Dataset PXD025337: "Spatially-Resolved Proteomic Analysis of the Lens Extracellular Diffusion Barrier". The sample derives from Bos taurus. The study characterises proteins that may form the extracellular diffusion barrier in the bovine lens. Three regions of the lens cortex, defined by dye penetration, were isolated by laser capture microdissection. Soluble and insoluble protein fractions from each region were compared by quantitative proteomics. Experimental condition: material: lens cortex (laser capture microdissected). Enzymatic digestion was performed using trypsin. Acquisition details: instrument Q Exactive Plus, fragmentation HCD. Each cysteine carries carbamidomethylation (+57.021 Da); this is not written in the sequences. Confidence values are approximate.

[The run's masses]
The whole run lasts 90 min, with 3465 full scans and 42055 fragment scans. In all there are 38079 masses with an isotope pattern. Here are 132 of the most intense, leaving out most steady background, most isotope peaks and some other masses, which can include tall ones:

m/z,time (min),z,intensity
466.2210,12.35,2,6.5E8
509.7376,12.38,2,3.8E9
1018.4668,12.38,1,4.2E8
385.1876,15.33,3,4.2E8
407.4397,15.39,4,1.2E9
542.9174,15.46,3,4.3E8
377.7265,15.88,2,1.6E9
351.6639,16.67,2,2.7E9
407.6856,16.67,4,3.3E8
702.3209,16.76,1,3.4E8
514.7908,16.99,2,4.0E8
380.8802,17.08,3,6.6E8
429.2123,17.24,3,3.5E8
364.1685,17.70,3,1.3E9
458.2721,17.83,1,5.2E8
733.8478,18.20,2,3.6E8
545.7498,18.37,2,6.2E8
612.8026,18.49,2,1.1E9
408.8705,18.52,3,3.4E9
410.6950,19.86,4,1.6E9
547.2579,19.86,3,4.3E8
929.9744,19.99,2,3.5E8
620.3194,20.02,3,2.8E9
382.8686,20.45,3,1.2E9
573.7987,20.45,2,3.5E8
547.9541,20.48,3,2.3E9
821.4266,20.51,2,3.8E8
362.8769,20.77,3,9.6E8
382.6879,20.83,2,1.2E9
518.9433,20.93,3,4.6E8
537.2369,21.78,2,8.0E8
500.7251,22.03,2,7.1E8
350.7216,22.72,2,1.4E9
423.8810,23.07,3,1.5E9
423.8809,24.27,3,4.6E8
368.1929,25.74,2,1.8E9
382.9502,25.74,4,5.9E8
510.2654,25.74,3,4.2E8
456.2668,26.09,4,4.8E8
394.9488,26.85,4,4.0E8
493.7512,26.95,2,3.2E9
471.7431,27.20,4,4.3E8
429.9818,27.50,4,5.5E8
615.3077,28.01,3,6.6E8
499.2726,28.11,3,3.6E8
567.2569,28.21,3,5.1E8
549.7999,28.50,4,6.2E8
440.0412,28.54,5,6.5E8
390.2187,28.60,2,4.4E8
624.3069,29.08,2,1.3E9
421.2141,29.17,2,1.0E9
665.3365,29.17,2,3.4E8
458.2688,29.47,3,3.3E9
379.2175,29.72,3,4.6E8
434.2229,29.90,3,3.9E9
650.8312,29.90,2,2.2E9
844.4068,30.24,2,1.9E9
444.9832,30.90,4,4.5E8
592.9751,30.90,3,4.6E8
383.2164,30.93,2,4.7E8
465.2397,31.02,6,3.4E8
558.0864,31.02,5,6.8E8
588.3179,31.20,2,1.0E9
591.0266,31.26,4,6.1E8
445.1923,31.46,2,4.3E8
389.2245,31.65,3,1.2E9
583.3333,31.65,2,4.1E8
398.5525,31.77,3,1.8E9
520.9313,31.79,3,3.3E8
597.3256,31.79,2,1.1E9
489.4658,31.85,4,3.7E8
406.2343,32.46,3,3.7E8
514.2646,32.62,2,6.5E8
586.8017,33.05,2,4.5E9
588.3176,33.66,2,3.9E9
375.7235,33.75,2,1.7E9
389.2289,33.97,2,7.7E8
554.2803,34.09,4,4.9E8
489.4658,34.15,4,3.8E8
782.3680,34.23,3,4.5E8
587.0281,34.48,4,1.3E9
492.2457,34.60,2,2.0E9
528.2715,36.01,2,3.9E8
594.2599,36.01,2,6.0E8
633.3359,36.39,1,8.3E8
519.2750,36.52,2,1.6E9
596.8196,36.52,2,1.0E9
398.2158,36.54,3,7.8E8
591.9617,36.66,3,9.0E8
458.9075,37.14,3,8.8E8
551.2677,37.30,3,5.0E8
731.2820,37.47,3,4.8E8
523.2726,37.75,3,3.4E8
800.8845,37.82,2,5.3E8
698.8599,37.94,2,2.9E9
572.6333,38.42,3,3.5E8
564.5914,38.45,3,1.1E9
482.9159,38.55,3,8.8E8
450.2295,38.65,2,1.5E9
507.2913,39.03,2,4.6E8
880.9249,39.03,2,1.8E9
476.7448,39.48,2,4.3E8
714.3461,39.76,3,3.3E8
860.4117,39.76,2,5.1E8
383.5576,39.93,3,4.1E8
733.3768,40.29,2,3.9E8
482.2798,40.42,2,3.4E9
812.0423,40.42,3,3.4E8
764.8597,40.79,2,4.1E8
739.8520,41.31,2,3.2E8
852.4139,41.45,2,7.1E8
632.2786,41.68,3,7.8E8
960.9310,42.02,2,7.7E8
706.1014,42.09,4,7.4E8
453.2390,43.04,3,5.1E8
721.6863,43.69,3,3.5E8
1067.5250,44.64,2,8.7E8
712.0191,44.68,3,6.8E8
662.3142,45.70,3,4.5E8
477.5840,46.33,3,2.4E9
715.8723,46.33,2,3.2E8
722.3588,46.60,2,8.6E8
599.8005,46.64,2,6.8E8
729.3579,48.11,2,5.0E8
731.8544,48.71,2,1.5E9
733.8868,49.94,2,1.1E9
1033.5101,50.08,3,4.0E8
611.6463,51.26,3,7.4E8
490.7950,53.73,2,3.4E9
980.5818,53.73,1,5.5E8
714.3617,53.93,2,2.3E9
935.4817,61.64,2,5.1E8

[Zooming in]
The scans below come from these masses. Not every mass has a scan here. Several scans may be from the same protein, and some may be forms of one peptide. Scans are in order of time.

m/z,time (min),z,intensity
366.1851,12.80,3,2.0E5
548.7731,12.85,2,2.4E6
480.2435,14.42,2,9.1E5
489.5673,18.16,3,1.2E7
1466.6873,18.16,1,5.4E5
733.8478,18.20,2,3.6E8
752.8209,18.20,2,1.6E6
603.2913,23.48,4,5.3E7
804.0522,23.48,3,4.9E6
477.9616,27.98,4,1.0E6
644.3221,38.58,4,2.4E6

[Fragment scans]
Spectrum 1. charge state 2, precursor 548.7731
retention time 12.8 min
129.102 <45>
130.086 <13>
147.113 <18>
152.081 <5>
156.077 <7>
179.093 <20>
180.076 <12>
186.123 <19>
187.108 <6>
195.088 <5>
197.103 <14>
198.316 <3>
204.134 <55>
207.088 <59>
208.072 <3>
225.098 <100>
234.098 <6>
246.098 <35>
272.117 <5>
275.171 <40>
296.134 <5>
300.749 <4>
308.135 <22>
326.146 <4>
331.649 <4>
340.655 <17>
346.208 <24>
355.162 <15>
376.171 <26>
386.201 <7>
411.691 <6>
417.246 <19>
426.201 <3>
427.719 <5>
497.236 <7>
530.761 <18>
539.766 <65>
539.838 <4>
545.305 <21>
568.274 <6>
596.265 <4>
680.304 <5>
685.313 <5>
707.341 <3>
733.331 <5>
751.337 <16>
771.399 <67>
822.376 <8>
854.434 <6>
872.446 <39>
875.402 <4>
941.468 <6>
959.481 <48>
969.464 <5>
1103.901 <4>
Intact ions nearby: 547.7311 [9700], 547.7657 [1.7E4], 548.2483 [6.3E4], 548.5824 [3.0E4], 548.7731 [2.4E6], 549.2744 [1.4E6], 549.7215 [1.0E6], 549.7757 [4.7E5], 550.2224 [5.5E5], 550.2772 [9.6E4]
Assignment: HSTPEQAAAGK
Assignment confidence: 99%
Could also be: n/a
From: Beta-crystallin B3 (CRYBB3, P19141)
Interpreted peaks: b(2) (225.10); y(8) (771.40); p-H2O^2+ (539.77); b(2)-H2O (207.09); y(2) (204.13); y(10) (959.48); y(1)-H2O (129.10); y(3) (275.17); y(9) (872.45); b(7)^2+ (376.17); y(4) (346.21); b(3)-H2O (308.14); y(6) (545.31); y(2)-H2O (186.12); y(5) (417.25); y(1) (147.11); b(6)^2+ (340.66); b(7) (751.34); internal-PEQ (355.16); a(2) (197.10); y(1)-NH3 (130.09); b(8) (822.38); y(8)^2+ (386.20); internal-PEQAA (497.24); internal-PEQAAA (568.27); y(9)-H2O (854.43); b(8)^2+ (411.69); y(10)-H2O (941.47); y(2)-NH3 (187.11); b(6) (680.30); y(9)-H2O^2+ (427.72); b(7)-H2O (733.33); b(6)-H2O^2+ (331.65); b(3) (326.15); b(9)-H2O (875.40); internal-PEQA (426.20)

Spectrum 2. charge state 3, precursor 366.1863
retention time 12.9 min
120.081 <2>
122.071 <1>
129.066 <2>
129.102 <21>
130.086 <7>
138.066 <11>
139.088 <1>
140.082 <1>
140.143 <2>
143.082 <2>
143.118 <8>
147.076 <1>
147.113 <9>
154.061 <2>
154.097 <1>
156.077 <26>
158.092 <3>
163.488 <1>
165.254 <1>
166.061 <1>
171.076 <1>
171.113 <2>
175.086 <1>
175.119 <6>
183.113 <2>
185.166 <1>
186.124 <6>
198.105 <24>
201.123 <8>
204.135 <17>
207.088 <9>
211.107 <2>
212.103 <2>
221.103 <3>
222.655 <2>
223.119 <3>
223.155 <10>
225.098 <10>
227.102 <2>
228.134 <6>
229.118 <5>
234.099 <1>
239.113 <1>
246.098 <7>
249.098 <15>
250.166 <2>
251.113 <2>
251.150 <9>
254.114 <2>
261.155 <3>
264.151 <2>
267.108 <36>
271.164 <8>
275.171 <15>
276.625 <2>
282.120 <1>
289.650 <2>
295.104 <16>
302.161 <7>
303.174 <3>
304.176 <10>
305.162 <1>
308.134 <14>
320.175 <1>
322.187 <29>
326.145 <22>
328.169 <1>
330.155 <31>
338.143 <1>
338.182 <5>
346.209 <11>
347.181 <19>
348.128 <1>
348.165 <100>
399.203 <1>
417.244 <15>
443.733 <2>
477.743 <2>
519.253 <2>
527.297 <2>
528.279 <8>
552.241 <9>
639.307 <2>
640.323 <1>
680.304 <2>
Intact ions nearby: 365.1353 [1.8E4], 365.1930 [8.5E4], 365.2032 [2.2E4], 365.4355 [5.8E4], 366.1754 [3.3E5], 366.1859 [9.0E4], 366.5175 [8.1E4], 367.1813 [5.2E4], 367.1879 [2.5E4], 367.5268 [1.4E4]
Same neutral mass as scan 1, at another charge and at about the same time. Shared peaks include scan 1's b(2), b(3), b(6), y(1), y(2), y(3), y(4) and y(5).
Assignment: HSTPEQAAAGK
Assignment confidence: 99%
Could also be: n/a
From: Beta-crystallin B3 (CRYBB3, P19141)
Interpreted peaks: b(3) (326.15); y(1)-H2O (129.10); y(2) (204.14); y(3) (275.17); y(5) (417.24); b(3)-H2O (308.13); y(4) (346.21); b(2) (225.10); y(1) (147.11); b(2)-H2O (207.09); b(5) (552.24); y(6)-NH3 (528.28); y(1)-NH3 (130.09); y(2)-H2O (186.12); b(5)^2+ (276.63); b(4)^2+ (212.10); b(6) (680.30)

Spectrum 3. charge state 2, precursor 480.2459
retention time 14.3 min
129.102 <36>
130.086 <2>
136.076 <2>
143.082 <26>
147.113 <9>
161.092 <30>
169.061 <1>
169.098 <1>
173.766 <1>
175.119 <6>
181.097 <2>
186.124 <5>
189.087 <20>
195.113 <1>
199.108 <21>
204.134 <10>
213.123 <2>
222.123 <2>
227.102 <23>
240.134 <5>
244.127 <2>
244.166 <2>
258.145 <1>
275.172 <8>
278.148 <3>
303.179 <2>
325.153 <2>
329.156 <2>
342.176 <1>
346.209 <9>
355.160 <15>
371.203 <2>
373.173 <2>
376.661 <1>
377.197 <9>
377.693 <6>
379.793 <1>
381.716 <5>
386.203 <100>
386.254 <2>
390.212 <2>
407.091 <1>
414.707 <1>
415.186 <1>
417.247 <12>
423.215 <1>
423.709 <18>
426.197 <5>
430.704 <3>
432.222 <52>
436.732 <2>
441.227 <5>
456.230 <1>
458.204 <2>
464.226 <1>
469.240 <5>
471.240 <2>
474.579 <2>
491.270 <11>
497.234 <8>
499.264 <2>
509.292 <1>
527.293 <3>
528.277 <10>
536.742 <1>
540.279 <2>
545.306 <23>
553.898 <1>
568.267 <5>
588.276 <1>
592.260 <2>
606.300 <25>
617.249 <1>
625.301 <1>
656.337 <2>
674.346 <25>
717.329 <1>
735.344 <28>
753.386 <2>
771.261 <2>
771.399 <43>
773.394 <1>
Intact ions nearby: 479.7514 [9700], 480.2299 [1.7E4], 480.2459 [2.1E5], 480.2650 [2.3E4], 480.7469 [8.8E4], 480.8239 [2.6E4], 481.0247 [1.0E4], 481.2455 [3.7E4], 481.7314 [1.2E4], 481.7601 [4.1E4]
Relative to scan 1, this peptide measures about 137.05 Da lighter. Shared peaks include that scan's y(1), y(2), y(3), y(4), y(5), y(6), y(8) and y(8)^2+. Shifted by that mass: scan 1's b(3) to 189.09 (b(2) here).
Assignment: STPEQAAAGK
Assignment confidence: 99%
Could also be: n/a
From: Beta-crystallin B3 (CRYBB3, P19141)
Interpreted peaks: y(8)^2+ (386.20); y(8) (771.40); y(1)-H2O (129.10); a(2) (161.09); internal-AA (143.08); y(7) (674.35); internal-PE (227.10); y(6) (545.31); internal-TP (199.11); b(2) (189.09); internal-PEQ (355.16); y(5) (417.25); y(6)-NH3 (528.28); y(2) (204.13); y(4) (346.21); y(8)-H2O^2+ (377.20); y(1) (147.11); y(3) (275.17); internal-PEQAA (497.23); y(8)-NH3^2+ (377.69); internal-PEQA (426.20); y(2)-H2O (186.12); y(7)-H2O (656.34); internal-TP-H2O (181.10); y(8)-H2O (753.39); p-H2O^2+ (471.24); y(1)-NH3 (130.09); y(9)^2+ (436.73); b(4) (415.19); internal-QAAA (342.18); a(3) (258.15)

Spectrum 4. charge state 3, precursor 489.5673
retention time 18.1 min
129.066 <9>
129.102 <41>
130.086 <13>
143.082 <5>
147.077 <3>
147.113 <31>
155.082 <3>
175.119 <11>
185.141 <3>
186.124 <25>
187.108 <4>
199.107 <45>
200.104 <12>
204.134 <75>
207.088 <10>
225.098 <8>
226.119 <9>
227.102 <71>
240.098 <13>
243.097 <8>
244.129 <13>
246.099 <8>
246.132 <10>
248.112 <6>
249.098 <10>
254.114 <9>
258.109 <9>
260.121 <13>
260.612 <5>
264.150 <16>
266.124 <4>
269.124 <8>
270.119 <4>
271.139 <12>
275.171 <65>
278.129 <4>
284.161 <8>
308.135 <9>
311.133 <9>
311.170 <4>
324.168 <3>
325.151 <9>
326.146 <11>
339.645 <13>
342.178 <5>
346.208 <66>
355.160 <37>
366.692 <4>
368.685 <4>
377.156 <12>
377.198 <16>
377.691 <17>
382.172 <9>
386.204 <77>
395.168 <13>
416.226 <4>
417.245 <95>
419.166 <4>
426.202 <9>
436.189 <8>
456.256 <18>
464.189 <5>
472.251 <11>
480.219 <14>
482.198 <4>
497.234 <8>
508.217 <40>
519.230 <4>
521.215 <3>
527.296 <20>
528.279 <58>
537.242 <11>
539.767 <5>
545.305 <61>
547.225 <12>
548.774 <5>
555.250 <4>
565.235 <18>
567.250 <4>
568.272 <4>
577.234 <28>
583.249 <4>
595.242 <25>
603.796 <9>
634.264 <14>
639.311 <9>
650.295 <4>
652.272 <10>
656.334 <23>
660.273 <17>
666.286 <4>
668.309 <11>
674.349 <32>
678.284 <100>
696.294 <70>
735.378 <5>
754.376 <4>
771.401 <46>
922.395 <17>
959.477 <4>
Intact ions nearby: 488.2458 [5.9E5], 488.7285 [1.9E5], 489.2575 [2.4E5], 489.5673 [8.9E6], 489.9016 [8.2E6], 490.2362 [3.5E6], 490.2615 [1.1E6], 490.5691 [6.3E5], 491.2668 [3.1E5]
Relative to scan 2, this peptide measures about 370.14 Da heavier. The peaks in common include that scan's y(1), y(2), y(3), y(4) and y(5). Shifted by that mass: scan 2's b(2) to 595.24 (b(5) here), b(3) to 696.29 (b(6) here), b(5) to 922.40 (b(8) here).
Assignment: [+42.0106]-AEQHSTPEQAAAGK
Assignment confidence: 99%
Could also be: n/a
From: Beta-crystallin B3 (CRYBB3, P19141)
Interpreted peaks: b(6)-H2O (678.28); y(5) (417.25); y(8)^2+ (386.20); y(2) (204.13); internal-PE (227.10); b(6) (696.29); y(4) (346.21); y(3) (275.17); y(6) (545.31); y(6)-NH3 (528.28); y(8) (771.40); internal-TP (199.11); y(1)-H2O (129.10); b(4) (508.22); internal-PEQ (355.16); y(7) (674.35); y(1) (147.11); b(5)-H2O (577.23); b(5) (595.24); y(2)-H2O (186.12); y(7)-H2O (656.33); b(8) (922.40); y(8)-NH3^2+ (377.69); y(8)-H2O^2+ (377.20); a(4) (480.22); y(1)-NH3 (130.09); internal-EQH (395.17); internal-EQ-H2O (240.10); b(6)-H2O^2+ (339.65); internal-QA (200.10); internal-EQH-H2O (377.16); internal-QAA (271.14); internal-HST (326.15); internal-HS-H2O (207.09); b(13)-NH3^2+ (652.27); internal-HST-H2O (308.14); internal-EQ (258.11); internal-AG (129.07); y(12)-H2O^2+ (603.80); b(2) (243.10); internal-HS (225.10); internal-PEQAA (497.23); b(4)-NH3^2+ (246.10); y(11)-H2O^2+ (539.77); y(11)^2+ (548.77); internal-AA (143.08); internal-QAAA (342.18); a(5) (567.25); y(10) (959.48); internal-QH (266.12); internal-PEQAAA (568.27); internal-EQHS (482.20); y(8)-NH3 (754.38); y(2)-NH3 (187.11)

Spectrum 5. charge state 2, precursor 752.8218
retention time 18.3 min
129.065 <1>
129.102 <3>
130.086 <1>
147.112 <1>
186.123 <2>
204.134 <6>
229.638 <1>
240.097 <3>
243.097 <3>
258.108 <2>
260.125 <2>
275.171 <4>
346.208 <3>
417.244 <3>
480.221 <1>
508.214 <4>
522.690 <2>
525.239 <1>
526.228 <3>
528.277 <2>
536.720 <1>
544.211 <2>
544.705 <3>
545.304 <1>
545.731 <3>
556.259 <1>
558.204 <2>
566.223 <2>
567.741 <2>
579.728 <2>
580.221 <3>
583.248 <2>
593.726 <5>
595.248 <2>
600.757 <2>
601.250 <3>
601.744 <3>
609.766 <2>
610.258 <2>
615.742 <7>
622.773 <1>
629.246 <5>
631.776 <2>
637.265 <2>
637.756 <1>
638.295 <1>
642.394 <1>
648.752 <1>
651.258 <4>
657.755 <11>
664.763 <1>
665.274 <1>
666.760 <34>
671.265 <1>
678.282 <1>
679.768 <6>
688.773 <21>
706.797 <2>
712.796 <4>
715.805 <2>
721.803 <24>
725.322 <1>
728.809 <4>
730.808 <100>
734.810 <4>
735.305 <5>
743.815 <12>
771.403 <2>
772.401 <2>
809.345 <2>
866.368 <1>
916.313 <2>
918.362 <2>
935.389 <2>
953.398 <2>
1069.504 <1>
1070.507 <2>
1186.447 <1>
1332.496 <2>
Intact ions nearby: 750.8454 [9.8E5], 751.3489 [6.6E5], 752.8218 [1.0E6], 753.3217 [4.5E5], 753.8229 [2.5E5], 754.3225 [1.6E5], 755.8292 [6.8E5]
Relative to scan 4, this peptide measures about 37.95 Da heavier. Recurring here: scan 4's y(1), y(2), y(3), y(4), y(5), y(6) and y(8).
Assignment: AEQHS[+79.9663]TPEQAAAGK
Assignment confidence: 50%
Could also be: AEQHST[+79.9663]PEQAAAGK, 35%
The peaks do not settle the modification site.
From: Beta-crystallin B3 (CRYBB3, P19141)
Interpreted peaks for the first candidate: p-H2O^2+ (743.82); b(11)^2+ (615.74); b(13)^2+ (679.77); y(2) (204.13); y(3) (275.17); b(12)^2+ (651.26); b(9)^2+ (544.71); y(5) (417.24); y(4) (346.21); b(10)^2+ (580.22); y(1)-H2O (129.10); y(6)-NH3 (528.28); y(8) (771.40); y(2)-H2O (186.12); y(6) (545.30); y(1) (147.11); y(1)-NH3 (130.09)

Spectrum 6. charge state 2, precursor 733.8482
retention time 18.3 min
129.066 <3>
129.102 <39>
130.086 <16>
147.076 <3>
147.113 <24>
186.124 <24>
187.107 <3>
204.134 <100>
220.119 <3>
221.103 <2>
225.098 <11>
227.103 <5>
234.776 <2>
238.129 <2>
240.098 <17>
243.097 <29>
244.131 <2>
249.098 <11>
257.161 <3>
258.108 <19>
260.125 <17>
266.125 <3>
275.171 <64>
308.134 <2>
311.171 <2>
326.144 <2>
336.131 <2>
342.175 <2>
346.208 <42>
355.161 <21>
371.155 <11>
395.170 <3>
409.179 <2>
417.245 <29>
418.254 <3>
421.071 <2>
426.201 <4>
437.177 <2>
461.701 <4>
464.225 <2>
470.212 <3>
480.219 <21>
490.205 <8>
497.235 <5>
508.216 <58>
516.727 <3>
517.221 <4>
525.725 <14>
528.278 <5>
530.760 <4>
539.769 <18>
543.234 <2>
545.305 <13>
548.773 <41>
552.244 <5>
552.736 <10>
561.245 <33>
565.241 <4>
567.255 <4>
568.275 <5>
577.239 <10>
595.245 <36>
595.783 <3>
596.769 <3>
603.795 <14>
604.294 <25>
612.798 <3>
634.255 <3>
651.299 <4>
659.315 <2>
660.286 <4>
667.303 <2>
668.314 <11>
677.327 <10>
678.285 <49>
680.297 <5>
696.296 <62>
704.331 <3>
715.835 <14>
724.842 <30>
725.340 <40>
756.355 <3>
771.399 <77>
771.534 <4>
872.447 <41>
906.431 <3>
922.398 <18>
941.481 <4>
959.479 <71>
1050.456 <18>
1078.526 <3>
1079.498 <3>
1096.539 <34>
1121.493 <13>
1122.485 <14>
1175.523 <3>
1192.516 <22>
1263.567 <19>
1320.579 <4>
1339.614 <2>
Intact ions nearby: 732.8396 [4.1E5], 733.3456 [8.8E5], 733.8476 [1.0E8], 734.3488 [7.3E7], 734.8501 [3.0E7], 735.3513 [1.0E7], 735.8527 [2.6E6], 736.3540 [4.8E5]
The same neutral mass as scan 4, at another charge and at about the same time. Recurring here: scan 4's y(2), y(3), y(4), y(5), y(6), y(8), y(10) and y(11)^2+.
Assignment: [+42.0106]-AEQHSTPEQAAAGK
Assignment confidence: 99%
Could also be: n/a
From: Beta-crystallin B3 (CRYBB3, P19141)
Interpreted peaks: y(2) (204.13); y(8) (771.40); y(10) (959.48); y(3) (275.17); b(6) (696.30); b(4) (508.22); b(6)-H2O (678.29); y(4) (346.21); y(11)^2+ (548.77); y(9) (872.45); p-NH3^2+ (725.34); y(1)-H2O (129.10); b(5) (595.25); y(11) (1096.54); b(10)^2+ (561.25); p-H2O^2+ (724.84); b(2) (243.10); y(5) (417.25); y(12)-NH3^2+ (604.29); y(1) (147.11); y(2)-H2O (186.12); b(11) (1192.52); internal-PEQ (355.16); a(4) (480.22); internal-EQ (258.11); b(12) (1263.57); y(11)-H2O^2+ (539.77); b(9) (1050.46); b(8) (922.40); internal-EQ-H2O (240.10); y(1)-NH3 (130.09); y(12)-H2O^2+ (603.80); b(9)^2+ (525.73); b(10) (1121.49); y(6) (545.31); b(3) (371.16); internal-HS (225.10); y(13)-H2O^2+ (668.31); y(13)^2+ (677.33); b(10)-NH3^2+ (552.74); b(5)-H2O (577.24); b(4)-H2O (490.21); internal-PE (227.10); b(10)-H2O^2+ (552.24); y(6)-NH3 (528.28); internal-PEQAAA (568.28); internal-PEQAA (497.24); b(13) (1320.58); b(8)^2+ (461.70); a(5) (567.26); internal-PEQA (426.20); b(9)-NH3^2+ (517.22); y(10)-H2O (941.48); b(11)^2+ (596.77); y(11)-H2O (1078.53); y(11)-NH3 (1079.50); y(12)^2+ (612.80); b(9)-H2O^2+ (516.73); internal-EQH (395.17); internal-AG (129.07); y(2)-NH3 (187.11); internal-QH (266.13); y(3)-H2O (257.16); internal-QAAA (342.18); internal-HST (326.14); internal-HST-H2O (308.13); internal-QH-CO (238.13)

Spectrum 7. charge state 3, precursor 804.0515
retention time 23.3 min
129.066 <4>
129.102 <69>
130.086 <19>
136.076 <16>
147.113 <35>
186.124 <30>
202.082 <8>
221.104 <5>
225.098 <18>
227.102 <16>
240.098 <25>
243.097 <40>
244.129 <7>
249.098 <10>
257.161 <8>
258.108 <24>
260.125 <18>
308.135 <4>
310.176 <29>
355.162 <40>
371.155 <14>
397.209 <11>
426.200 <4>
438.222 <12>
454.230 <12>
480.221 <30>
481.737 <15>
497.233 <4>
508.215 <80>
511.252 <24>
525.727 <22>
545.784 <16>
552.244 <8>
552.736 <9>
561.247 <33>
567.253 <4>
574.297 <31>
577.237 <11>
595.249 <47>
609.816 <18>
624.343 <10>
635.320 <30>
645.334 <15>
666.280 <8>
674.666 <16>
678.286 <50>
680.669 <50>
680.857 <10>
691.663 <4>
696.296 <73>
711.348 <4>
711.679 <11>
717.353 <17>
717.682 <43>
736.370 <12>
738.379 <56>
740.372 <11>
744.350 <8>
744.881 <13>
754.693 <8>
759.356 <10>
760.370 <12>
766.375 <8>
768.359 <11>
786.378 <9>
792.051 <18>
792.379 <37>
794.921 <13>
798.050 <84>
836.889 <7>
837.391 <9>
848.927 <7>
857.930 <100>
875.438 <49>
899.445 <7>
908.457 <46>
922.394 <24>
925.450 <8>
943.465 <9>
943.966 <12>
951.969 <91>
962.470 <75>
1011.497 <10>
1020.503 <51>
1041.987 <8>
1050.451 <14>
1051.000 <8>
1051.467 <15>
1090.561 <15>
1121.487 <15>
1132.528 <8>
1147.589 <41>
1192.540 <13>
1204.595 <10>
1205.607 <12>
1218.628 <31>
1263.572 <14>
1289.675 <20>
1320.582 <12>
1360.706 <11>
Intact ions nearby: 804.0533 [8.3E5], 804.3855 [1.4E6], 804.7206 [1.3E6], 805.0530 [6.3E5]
Relative to scan 6, the neutral mass is about 943.45 Da heavier. Shared peaks include scan 6's b(8), b(9), b(9)^2+, b(10), b(10)^2+, b(12), b(13) and y(1). Shifted by that mass, divided by the ion's charge: that scan's y(2) to 1147.59 (y(12) here), y(3) to 1218.63 (y(13) here), y(4) to 1289.68 (y(14) here), y(5) to 1360.71 (y(15) here), y(11)^2+ to 1020.50 (y(21)^2+ here).
Assignment: [+42.0106]-AEQHSTPEQAAAGKSHGGLGGSYK
Assignment confidence: 99%
Could also be: n/a
From: Beta-crystallin B3 (CRYBB3, P19141)
Interpreted peaks: y(18)^2+ (857.93); y(20)^2+ (951.97); p-H2O^3+ (798.05); b(4) (508.22); y(10) (962.47); b(6) (696.30); y(1)-H2O (129.10); y(8) (738.38); y(21)^2+ (1020.50); b(6)-H2O (678.29); y(21)^3+ (680.67); y(9) (875.44); b(5) (595.25); y(19)^2+ (908.46); y(12) (1147.59); internal-PEQ (355.16); b(2) (243.10); y(1) (147.11); b(10)^2+ (561.25); y(12)^2+ (574.30); y(13) (1218.63); internal-GK (186.12); a(4) (480.22); y(2) (310.18); internal-EQ-H2O (240.10); y(5) (511.25); b(8) (922.39); internal-EQ (258.11); b(9)^2+ (525.73); y(14) (1289.68); y(1)-NH3 (130.09); internal-HS (225.10); y(13)^2+ (609.82); internal-PE (227.10); immonium Y (136.08); y(11)^2+ (545.78); b(10) (1121.49); y(11) (1090.56); y(10)^2+ (481.74); y(14)^2+ (645.33); b(9) (1050.45); b(12) (1263.57); b(3) (371.16); y(16)^2+ (744.88); y(9)^2+ (438.22); y(16)-NH3^2+ (736.37); y(4) (454.23); y(20)-NH3^2+ isotope (943.97); b(13) (1320.58); y(3) (397.21); b(15)^2+ (768.36); y(15) (1360.71); b(5)-H2O (577.24); y(15)^2+ (680.86); b(15)-H2O^2+ (759.36); y(6) (624.34); y(21)-H2O^2+ (1011.50); b(16)^2+ isotope (837.39); y(20)-NH3^2+ (943.47); b(10)-NH3^2+ (552.74); internal-GGS (202.08); b(22)-H2O^2+ (1041.99); y(23)^3+ (766.38); b(23)^2+ (1132.53); internal-AGK (257.16); b(22)^2+ (1051.00); b(10)-H2O^2+ (552.24); b(16)^2+ (836.89); y(19)-H2O^2+ (899.45); y(18)-H2O^2+ (848.93); a(5) (567.25); internal-AG (129.07); internal-PEQAA (497.23); internal-PEQA (426.20)

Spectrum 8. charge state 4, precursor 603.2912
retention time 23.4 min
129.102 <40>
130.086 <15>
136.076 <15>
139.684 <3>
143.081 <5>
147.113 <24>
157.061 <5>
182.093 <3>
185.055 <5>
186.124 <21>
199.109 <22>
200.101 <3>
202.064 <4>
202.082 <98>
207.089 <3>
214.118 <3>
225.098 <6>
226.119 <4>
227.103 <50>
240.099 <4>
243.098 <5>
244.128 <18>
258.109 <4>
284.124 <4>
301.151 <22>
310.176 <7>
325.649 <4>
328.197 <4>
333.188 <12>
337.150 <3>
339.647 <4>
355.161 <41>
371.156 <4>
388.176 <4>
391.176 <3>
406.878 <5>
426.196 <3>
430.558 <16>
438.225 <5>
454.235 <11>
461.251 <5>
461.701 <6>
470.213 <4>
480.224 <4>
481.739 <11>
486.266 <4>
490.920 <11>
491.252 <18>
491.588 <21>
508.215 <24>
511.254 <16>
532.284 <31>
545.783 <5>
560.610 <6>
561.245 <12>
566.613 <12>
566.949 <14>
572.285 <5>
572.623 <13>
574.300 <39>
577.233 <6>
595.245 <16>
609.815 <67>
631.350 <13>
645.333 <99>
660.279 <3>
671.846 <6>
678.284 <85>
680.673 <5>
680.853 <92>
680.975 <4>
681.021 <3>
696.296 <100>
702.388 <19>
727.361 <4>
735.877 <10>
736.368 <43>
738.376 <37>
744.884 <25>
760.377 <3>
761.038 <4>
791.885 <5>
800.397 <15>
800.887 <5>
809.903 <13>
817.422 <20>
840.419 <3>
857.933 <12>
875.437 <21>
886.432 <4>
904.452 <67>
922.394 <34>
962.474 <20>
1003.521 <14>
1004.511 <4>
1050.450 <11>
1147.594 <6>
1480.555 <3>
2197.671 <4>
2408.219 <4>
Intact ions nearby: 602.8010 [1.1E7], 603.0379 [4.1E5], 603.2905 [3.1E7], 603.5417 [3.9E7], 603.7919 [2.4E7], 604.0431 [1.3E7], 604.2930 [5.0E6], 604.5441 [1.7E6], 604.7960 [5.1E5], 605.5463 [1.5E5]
Same neutral mass as scan 7, in a different charge state and at about the same time. The peaks in common include scan 7's y(12), y(12)^2+, y(13)^2+, y(14)^2+, y(15)^2+, y(16)^2+, y(18)^2+ and y(21)^3+.
Assignment: [+42.0106]-AEQHSTPEQAAAGKSHGGLGGSYK
Assignment confidence: 99%
Could also be: n/a
From: Beta-crystallin B3 (CRYBB3, P19141)
Interpreted peaks: b(6) (696.30); y(14)^2+ (645.33); internal-GGS (202.08); y(15)^2+ (680.85); b(6)-H2O (678.28); y(13)^2+ (609.82); internal-PE (227.10); y(16)-NH3^2+ (736.37); internal-PEQ (355.16); y(1)-H2O (129.10); y(12)^2+ (574.30); y(8) (738.38); b(8) (922.39); y(16)^2+ (744.88); y(1) (147.11); b(4) (508.22); y(3)^2+ (199.11); y(9) (875.44); internal-GK (186.12); y(10) (962.47); y(5) (511.25); y(14)^3+ (430.56); b(5) (595.25); y(17)-H2O^2+ (800.40); y(1)-NH3 (130.09); immonium Y (136.08); y(18)^2+ (857.93); b(10)^2+ (561.25); y(4) (454.24); y(10)^2+ (481.74); b(9) (1050.45); y(16)-H2O^2+ (735.88); y(2) (310.18); y(12) (1147.59); b(5)-H2O (577.23); y(15)-H2O^2+ (671.85); internal-HS (225.10); b(8)^2+ (461.70); y(11)^2+ (545.78); y(17)-NH3^2+ (800.89); y(13)^3+ (406.88); internal-AA (143.08); y(9)^2+ (438.23); y(18)^3+ (572.29); y(21)^3+ (680.67); b(2) (243.10); internal-EQ-H2O (240.10); internal-EQ (258.11); b(7)-H2O^2+ (388.18); b(3) (371.16); a(4) (480.22); internal-AAGK (328.20); b(6)-H2O^2+ (339.65); internal-QA (200.10); internal-PEQ-H2O (337.15); internal-AAA (214.12); internal-HS-H2O (207.09); internal-PEQA (426.20)

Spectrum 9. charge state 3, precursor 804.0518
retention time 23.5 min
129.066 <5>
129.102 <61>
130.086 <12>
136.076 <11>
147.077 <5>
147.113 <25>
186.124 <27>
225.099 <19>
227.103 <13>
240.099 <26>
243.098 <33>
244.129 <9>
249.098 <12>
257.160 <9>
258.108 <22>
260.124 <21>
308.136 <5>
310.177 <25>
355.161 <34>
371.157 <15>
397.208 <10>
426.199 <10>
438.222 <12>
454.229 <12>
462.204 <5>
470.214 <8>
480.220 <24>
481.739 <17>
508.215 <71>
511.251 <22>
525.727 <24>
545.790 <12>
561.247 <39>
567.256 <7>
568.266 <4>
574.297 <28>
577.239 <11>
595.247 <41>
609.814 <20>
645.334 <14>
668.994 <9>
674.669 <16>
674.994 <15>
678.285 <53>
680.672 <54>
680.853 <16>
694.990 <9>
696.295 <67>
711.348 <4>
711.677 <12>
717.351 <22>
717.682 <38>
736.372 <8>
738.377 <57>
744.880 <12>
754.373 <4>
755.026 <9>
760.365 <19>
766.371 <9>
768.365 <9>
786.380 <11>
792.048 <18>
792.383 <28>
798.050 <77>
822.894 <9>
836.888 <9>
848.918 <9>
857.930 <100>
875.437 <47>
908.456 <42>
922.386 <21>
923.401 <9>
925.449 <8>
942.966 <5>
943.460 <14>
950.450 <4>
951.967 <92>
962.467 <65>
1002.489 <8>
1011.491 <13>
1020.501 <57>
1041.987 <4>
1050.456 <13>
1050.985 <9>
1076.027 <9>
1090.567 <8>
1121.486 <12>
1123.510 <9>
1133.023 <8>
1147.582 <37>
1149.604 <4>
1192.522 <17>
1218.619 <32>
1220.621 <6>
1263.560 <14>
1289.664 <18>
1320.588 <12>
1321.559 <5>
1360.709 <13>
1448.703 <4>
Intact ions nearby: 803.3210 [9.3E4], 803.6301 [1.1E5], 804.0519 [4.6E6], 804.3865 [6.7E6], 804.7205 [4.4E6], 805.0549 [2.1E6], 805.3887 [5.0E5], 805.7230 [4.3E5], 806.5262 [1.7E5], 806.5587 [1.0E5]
The same precursor as scan 7 and at about the same time. The peaks in common include that scan's y(15)^2+, y(16)^2+, y(18)^2+, y(19)^2+, y(20)^2+, y(21)^2+, y(21)^3+ and y(23)^3+.
Assignment: [+42.0106]-AEQHSTPEQAAAGKSHGGLGGSYK
Assignment confidence: 99%
Could also be: n/a
From: Beta-crystallin B3 (CRYBB3, P19141)
Interpreted peaks: y(18)^2+ (857.93); y(20)^2+ (951.97); p-H2O^3+ (798.05); b(4) (508.22); b(6) (696.30); y(10) (962.47); y(1)-H2O (129.10); y(21)^2+ (1020.50); y(8) (738.38); y(21)^3+ (680.67); b(6)-H2O (678.29); y(9) (875.44); y(19)^2+ (908.46); b(5) (595.25); b(10)^2+ (561.25); y(12) (1147.58); internal-PEQ (355.16); b(2) (243.10); y(13) (1218.62); y(12)^2+ (574.30); internal-GK (186.12); internal-EQ-H2O (240.10); y(1) (147.11); y(2) (310.18); a(4) (480.22); b(9)^2+ (525.73); internal-EQ (258.11); y(5) (511.25); b(8) (922.39); y(13)^2+ (609.81); internal-HS (225.10); y(14) (1289.66); b(11) (1192.52); y(10)^2+ (481.74); y(15)^2+ (680.85); b(3) (371.16); y(20)-NH3^2+ (943.46); b(12) (1263.56); y(14)^2+ (645.33); b(9) (1050.46); y(21)-H2O^2+ (1011.49); internal-PE (227.10); y(15) (1360.71); y(16)^2+ (744.88); y(9)^2+ (438.22); y(11)^2+ (545.79); b(13) (1320.59); b(10) (1121.49); y(1)-NH3 (130.09); y(4) (454.23); immonium Y (136.08); b(5)-H2O (577.24); y(3) (397.21); internal-PEQA (426.20); b(23)-H2O^2+ (1123.51); b(22)^2+ (1050.99); y(18)-H2O^2+ (848.92); y(23)^3+ (766.37); b(16)^2+ (836.89); b(15)^2+ (768.37); y(22)-NH3^2+ (1076.03); internal-AGK (257.16); y(11) (1090.57); y(16)-NH3^2+ (736.37); a(5) (567.26); y(2)-NH3^2+ (147.08); y(20)-H2O^2+ (942.97); internal-AG (129.07); b(22)-H2O^2+ (1041.99); b(19)^2+ (950.45)

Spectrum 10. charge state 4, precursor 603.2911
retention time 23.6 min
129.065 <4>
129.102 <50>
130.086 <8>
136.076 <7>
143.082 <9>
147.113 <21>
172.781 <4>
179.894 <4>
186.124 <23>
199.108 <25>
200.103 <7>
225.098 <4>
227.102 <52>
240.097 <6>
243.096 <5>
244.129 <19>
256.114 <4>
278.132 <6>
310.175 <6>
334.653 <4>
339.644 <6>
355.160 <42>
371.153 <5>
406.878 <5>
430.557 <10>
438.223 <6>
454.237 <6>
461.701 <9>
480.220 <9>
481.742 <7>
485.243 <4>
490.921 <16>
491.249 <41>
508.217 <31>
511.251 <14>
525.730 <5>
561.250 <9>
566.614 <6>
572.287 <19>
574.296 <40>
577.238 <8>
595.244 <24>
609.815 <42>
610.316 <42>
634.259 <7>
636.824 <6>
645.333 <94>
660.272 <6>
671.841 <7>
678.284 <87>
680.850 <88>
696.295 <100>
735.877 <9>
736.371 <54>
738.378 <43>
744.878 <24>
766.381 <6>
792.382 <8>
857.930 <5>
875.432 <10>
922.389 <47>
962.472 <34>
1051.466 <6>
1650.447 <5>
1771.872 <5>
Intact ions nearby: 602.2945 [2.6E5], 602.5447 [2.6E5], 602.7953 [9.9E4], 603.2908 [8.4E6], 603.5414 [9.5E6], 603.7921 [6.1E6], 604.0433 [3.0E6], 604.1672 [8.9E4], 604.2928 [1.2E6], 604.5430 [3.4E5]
Same precursor as scan 8 and at about the same time. Shared peaks include that scan's y(13)^2+, y(13)^3+, y(14)^2+, y(14)^3+, y(15)^2+, y(16)^2+, y(18)^2+ and y(18)^3+.
Assignment: [+42.0106]-AEQHSTPEQAAAGKSHGGLGGSYK
Assignment confidence: 99%
Could also be: n/a
From: Beta-crystallin B3 (CRYBB3, P19141)
Interpreted peaks: b(6) (696.30); y(14)^2+ (645.33); y(15)^2+ (680.85); b(6)-H2O (678.28); y(16)-NH3^2+ (736.37); internal-PE (227.10); y(1)-H2O (129.10); b(8) (922.39); y(8) (738.38); y(13)^2+ isotope (610.32); internal-PEQ (355.16); y(13)^2+ (609.82); y(12)^2+ (574.30); y(10) (962.47); b(4) (508.22); y(3)^2+ (199.11); y(16)^2+ (744.88); b(5) (595.24); internal-GK (186.12); y(1) (147.11); y(18)^3+ (572.29); y(5) (511.25); y(9) (875.43); y(14)^3+ (430.56); y(16)-H2O^2+ (735.88); b(10)^2+ (561.25); a(4) (480.22); b(8)^2+ (461.70); internal-AA (143.08); b(5)-H2O (577.24); y(1)-NH3 (130.09); y(10)^2+ (481.74); y(15)-H2O^2+ (671.84); internal-QA (200.10); immonium Y (136.08); y(9)^2+ (438.22); y(14)-NH3^2+ (636.82); y(2) (310.18); y(4) (454.24); b(6)-H2O^2+ (339.64); y(23)^3+ (766.38); b(9)^2+ (525.73); y(18)^2+ (857.93); y(13)^3+ (406.88); b(2) (243.10); b(3) (371.15); internal-HS (225.10); internal-AG (129.07)

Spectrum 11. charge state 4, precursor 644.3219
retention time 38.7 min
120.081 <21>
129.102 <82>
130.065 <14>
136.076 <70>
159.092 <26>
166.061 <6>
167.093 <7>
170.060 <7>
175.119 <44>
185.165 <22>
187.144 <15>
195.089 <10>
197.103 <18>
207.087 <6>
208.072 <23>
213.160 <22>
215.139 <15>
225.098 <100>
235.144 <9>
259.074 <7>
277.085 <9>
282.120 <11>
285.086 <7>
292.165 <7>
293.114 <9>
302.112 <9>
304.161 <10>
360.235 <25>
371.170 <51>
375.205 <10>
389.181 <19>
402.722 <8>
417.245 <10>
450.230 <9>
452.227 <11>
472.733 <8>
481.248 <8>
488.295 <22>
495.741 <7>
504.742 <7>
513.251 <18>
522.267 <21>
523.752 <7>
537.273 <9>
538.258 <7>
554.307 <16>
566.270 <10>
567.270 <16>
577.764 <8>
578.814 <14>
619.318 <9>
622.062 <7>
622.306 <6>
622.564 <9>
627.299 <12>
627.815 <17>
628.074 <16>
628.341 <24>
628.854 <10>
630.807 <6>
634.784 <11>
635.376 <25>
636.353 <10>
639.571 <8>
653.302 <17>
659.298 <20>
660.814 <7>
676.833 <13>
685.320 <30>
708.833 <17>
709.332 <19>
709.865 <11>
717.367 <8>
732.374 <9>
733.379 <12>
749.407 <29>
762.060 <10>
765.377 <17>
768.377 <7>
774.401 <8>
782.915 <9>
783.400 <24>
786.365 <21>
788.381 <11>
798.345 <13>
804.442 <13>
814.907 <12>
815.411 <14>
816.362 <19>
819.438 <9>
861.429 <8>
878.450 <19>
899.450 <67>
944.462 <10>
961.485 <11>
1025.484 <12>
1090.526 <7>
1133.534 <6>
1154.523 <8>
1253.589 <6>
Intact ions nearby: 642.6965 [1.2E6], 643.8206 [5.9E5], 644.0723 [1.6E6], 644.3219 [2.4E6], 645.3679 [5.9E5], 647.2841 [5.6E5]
Assignment: SHGGLGGSYKVIVYEM[+15.9949]ENFQGKR isolated at M+2
Assignment confidence: 99%
Could also be: n/a
From: Beta-crystallin B3 (CRYBB3, P19141)
Interpreted peaks: b(2) (225.10); immonium Y (136.08); y(1) (175.12); y(6) (749.41); y(3) (360.24); b(13)^2+ (628.34); y(21)^3+ (783.40); internal-VI (213.16); internal-VI-CO (185.17); y(4) (488.30); immonium F (120.08); b(11)^2+ (522.27); y(10)^2+ (659.30); b(9) (816.36); y(7) (878.45); y(11)^2+ isotope (709.33); a(2) (197.10); y(8)^2+ (513.25); y(11)^2+ (708.83); b(8) (653.30); y(12)^2+ (765.38); b(7) isotope (567.27); y(13)^2+ isotope (815.41); b(12)^2+ (578.81); b(9)-H2O (798.35); y(11)-CH4SO^2+ (676.83); y(10)-CH4SO^2+ (627.30); y(13)^2+ (814.91); y(12)-CH4SO^2+ (733.38); y(8) (1025.48); b(3) (282.12); y(8)-CH4SO (961.49); b(5) (452.23); internal-HG (195.09); b(7) (566.27); y(6)^2+ (375.21); b(10) (944.46); y(13)-CH4SO^2+ (782.92); y(6)-NH3 (732.37); internal-EM[+15.9949] (277.09); internal-YE (293.11); y(8)-CH4SO^2+ (481.25); y(9) (1154.52); y(9)^2+ (577.76); y(7)-NH3 (861.43); b(15)^2+ (774.40); p-NH3^4+ (639.57); b(10)^2+ (472.73); internal-EM[+15.9949]-H2O (259.07); internal-HG-CO (167.09); y(22)^4+ (622.06); internal-YK (292.17); y(9)-CH4SO (1090.53); y(10)-CH4SO (1253.59); b(2)-H2O (207.09)

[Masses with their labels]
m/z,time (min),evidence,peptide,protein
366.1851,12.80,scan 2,HSTPEQAAAGK,CRYBB3
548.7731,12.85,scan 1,HSTPEQAAAGK,CRYBB3
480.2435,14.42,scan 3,STPEQAAAGK,CRYBB3
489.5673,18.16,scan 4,[+42.0106]-AEQHSTPEQAAAGK,CRYBB3
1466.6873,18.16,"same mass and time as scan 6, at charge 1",[+42.0106]-AEQHSTPEQAAAGK,CRYBB3
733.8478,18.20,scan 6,[+42.0106]-AEQHSTPEQAAAGK,CRYBB3
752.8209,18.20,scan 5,AEQHS[+79.9663]TPEQAAAGK (site uncertain),CRYBB3
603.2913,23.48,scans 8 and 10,[+42.0106]-AEQHSTPEQAAAGKSHGGLGGSYK,CRYBB3
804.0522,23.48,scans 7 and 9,[+42.0106]-AEQHSTPEQAAAGKSHGGLGGSYK,CRYBB3
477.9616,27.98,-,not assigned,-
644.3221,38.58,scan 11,SHGGLGGSYKVIVYEM[+15.9949]ENFQGKR isolated at M+2,CRYBB3

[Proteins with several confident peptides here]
- Scans 1, 2, 3, 4, 5, 6, 7, 8, 9, 10 and 11: 5 peptides of Beta-crystallin B3 (CRYBB3, P19141). These scans cover residues 2-38 of its 211 residues.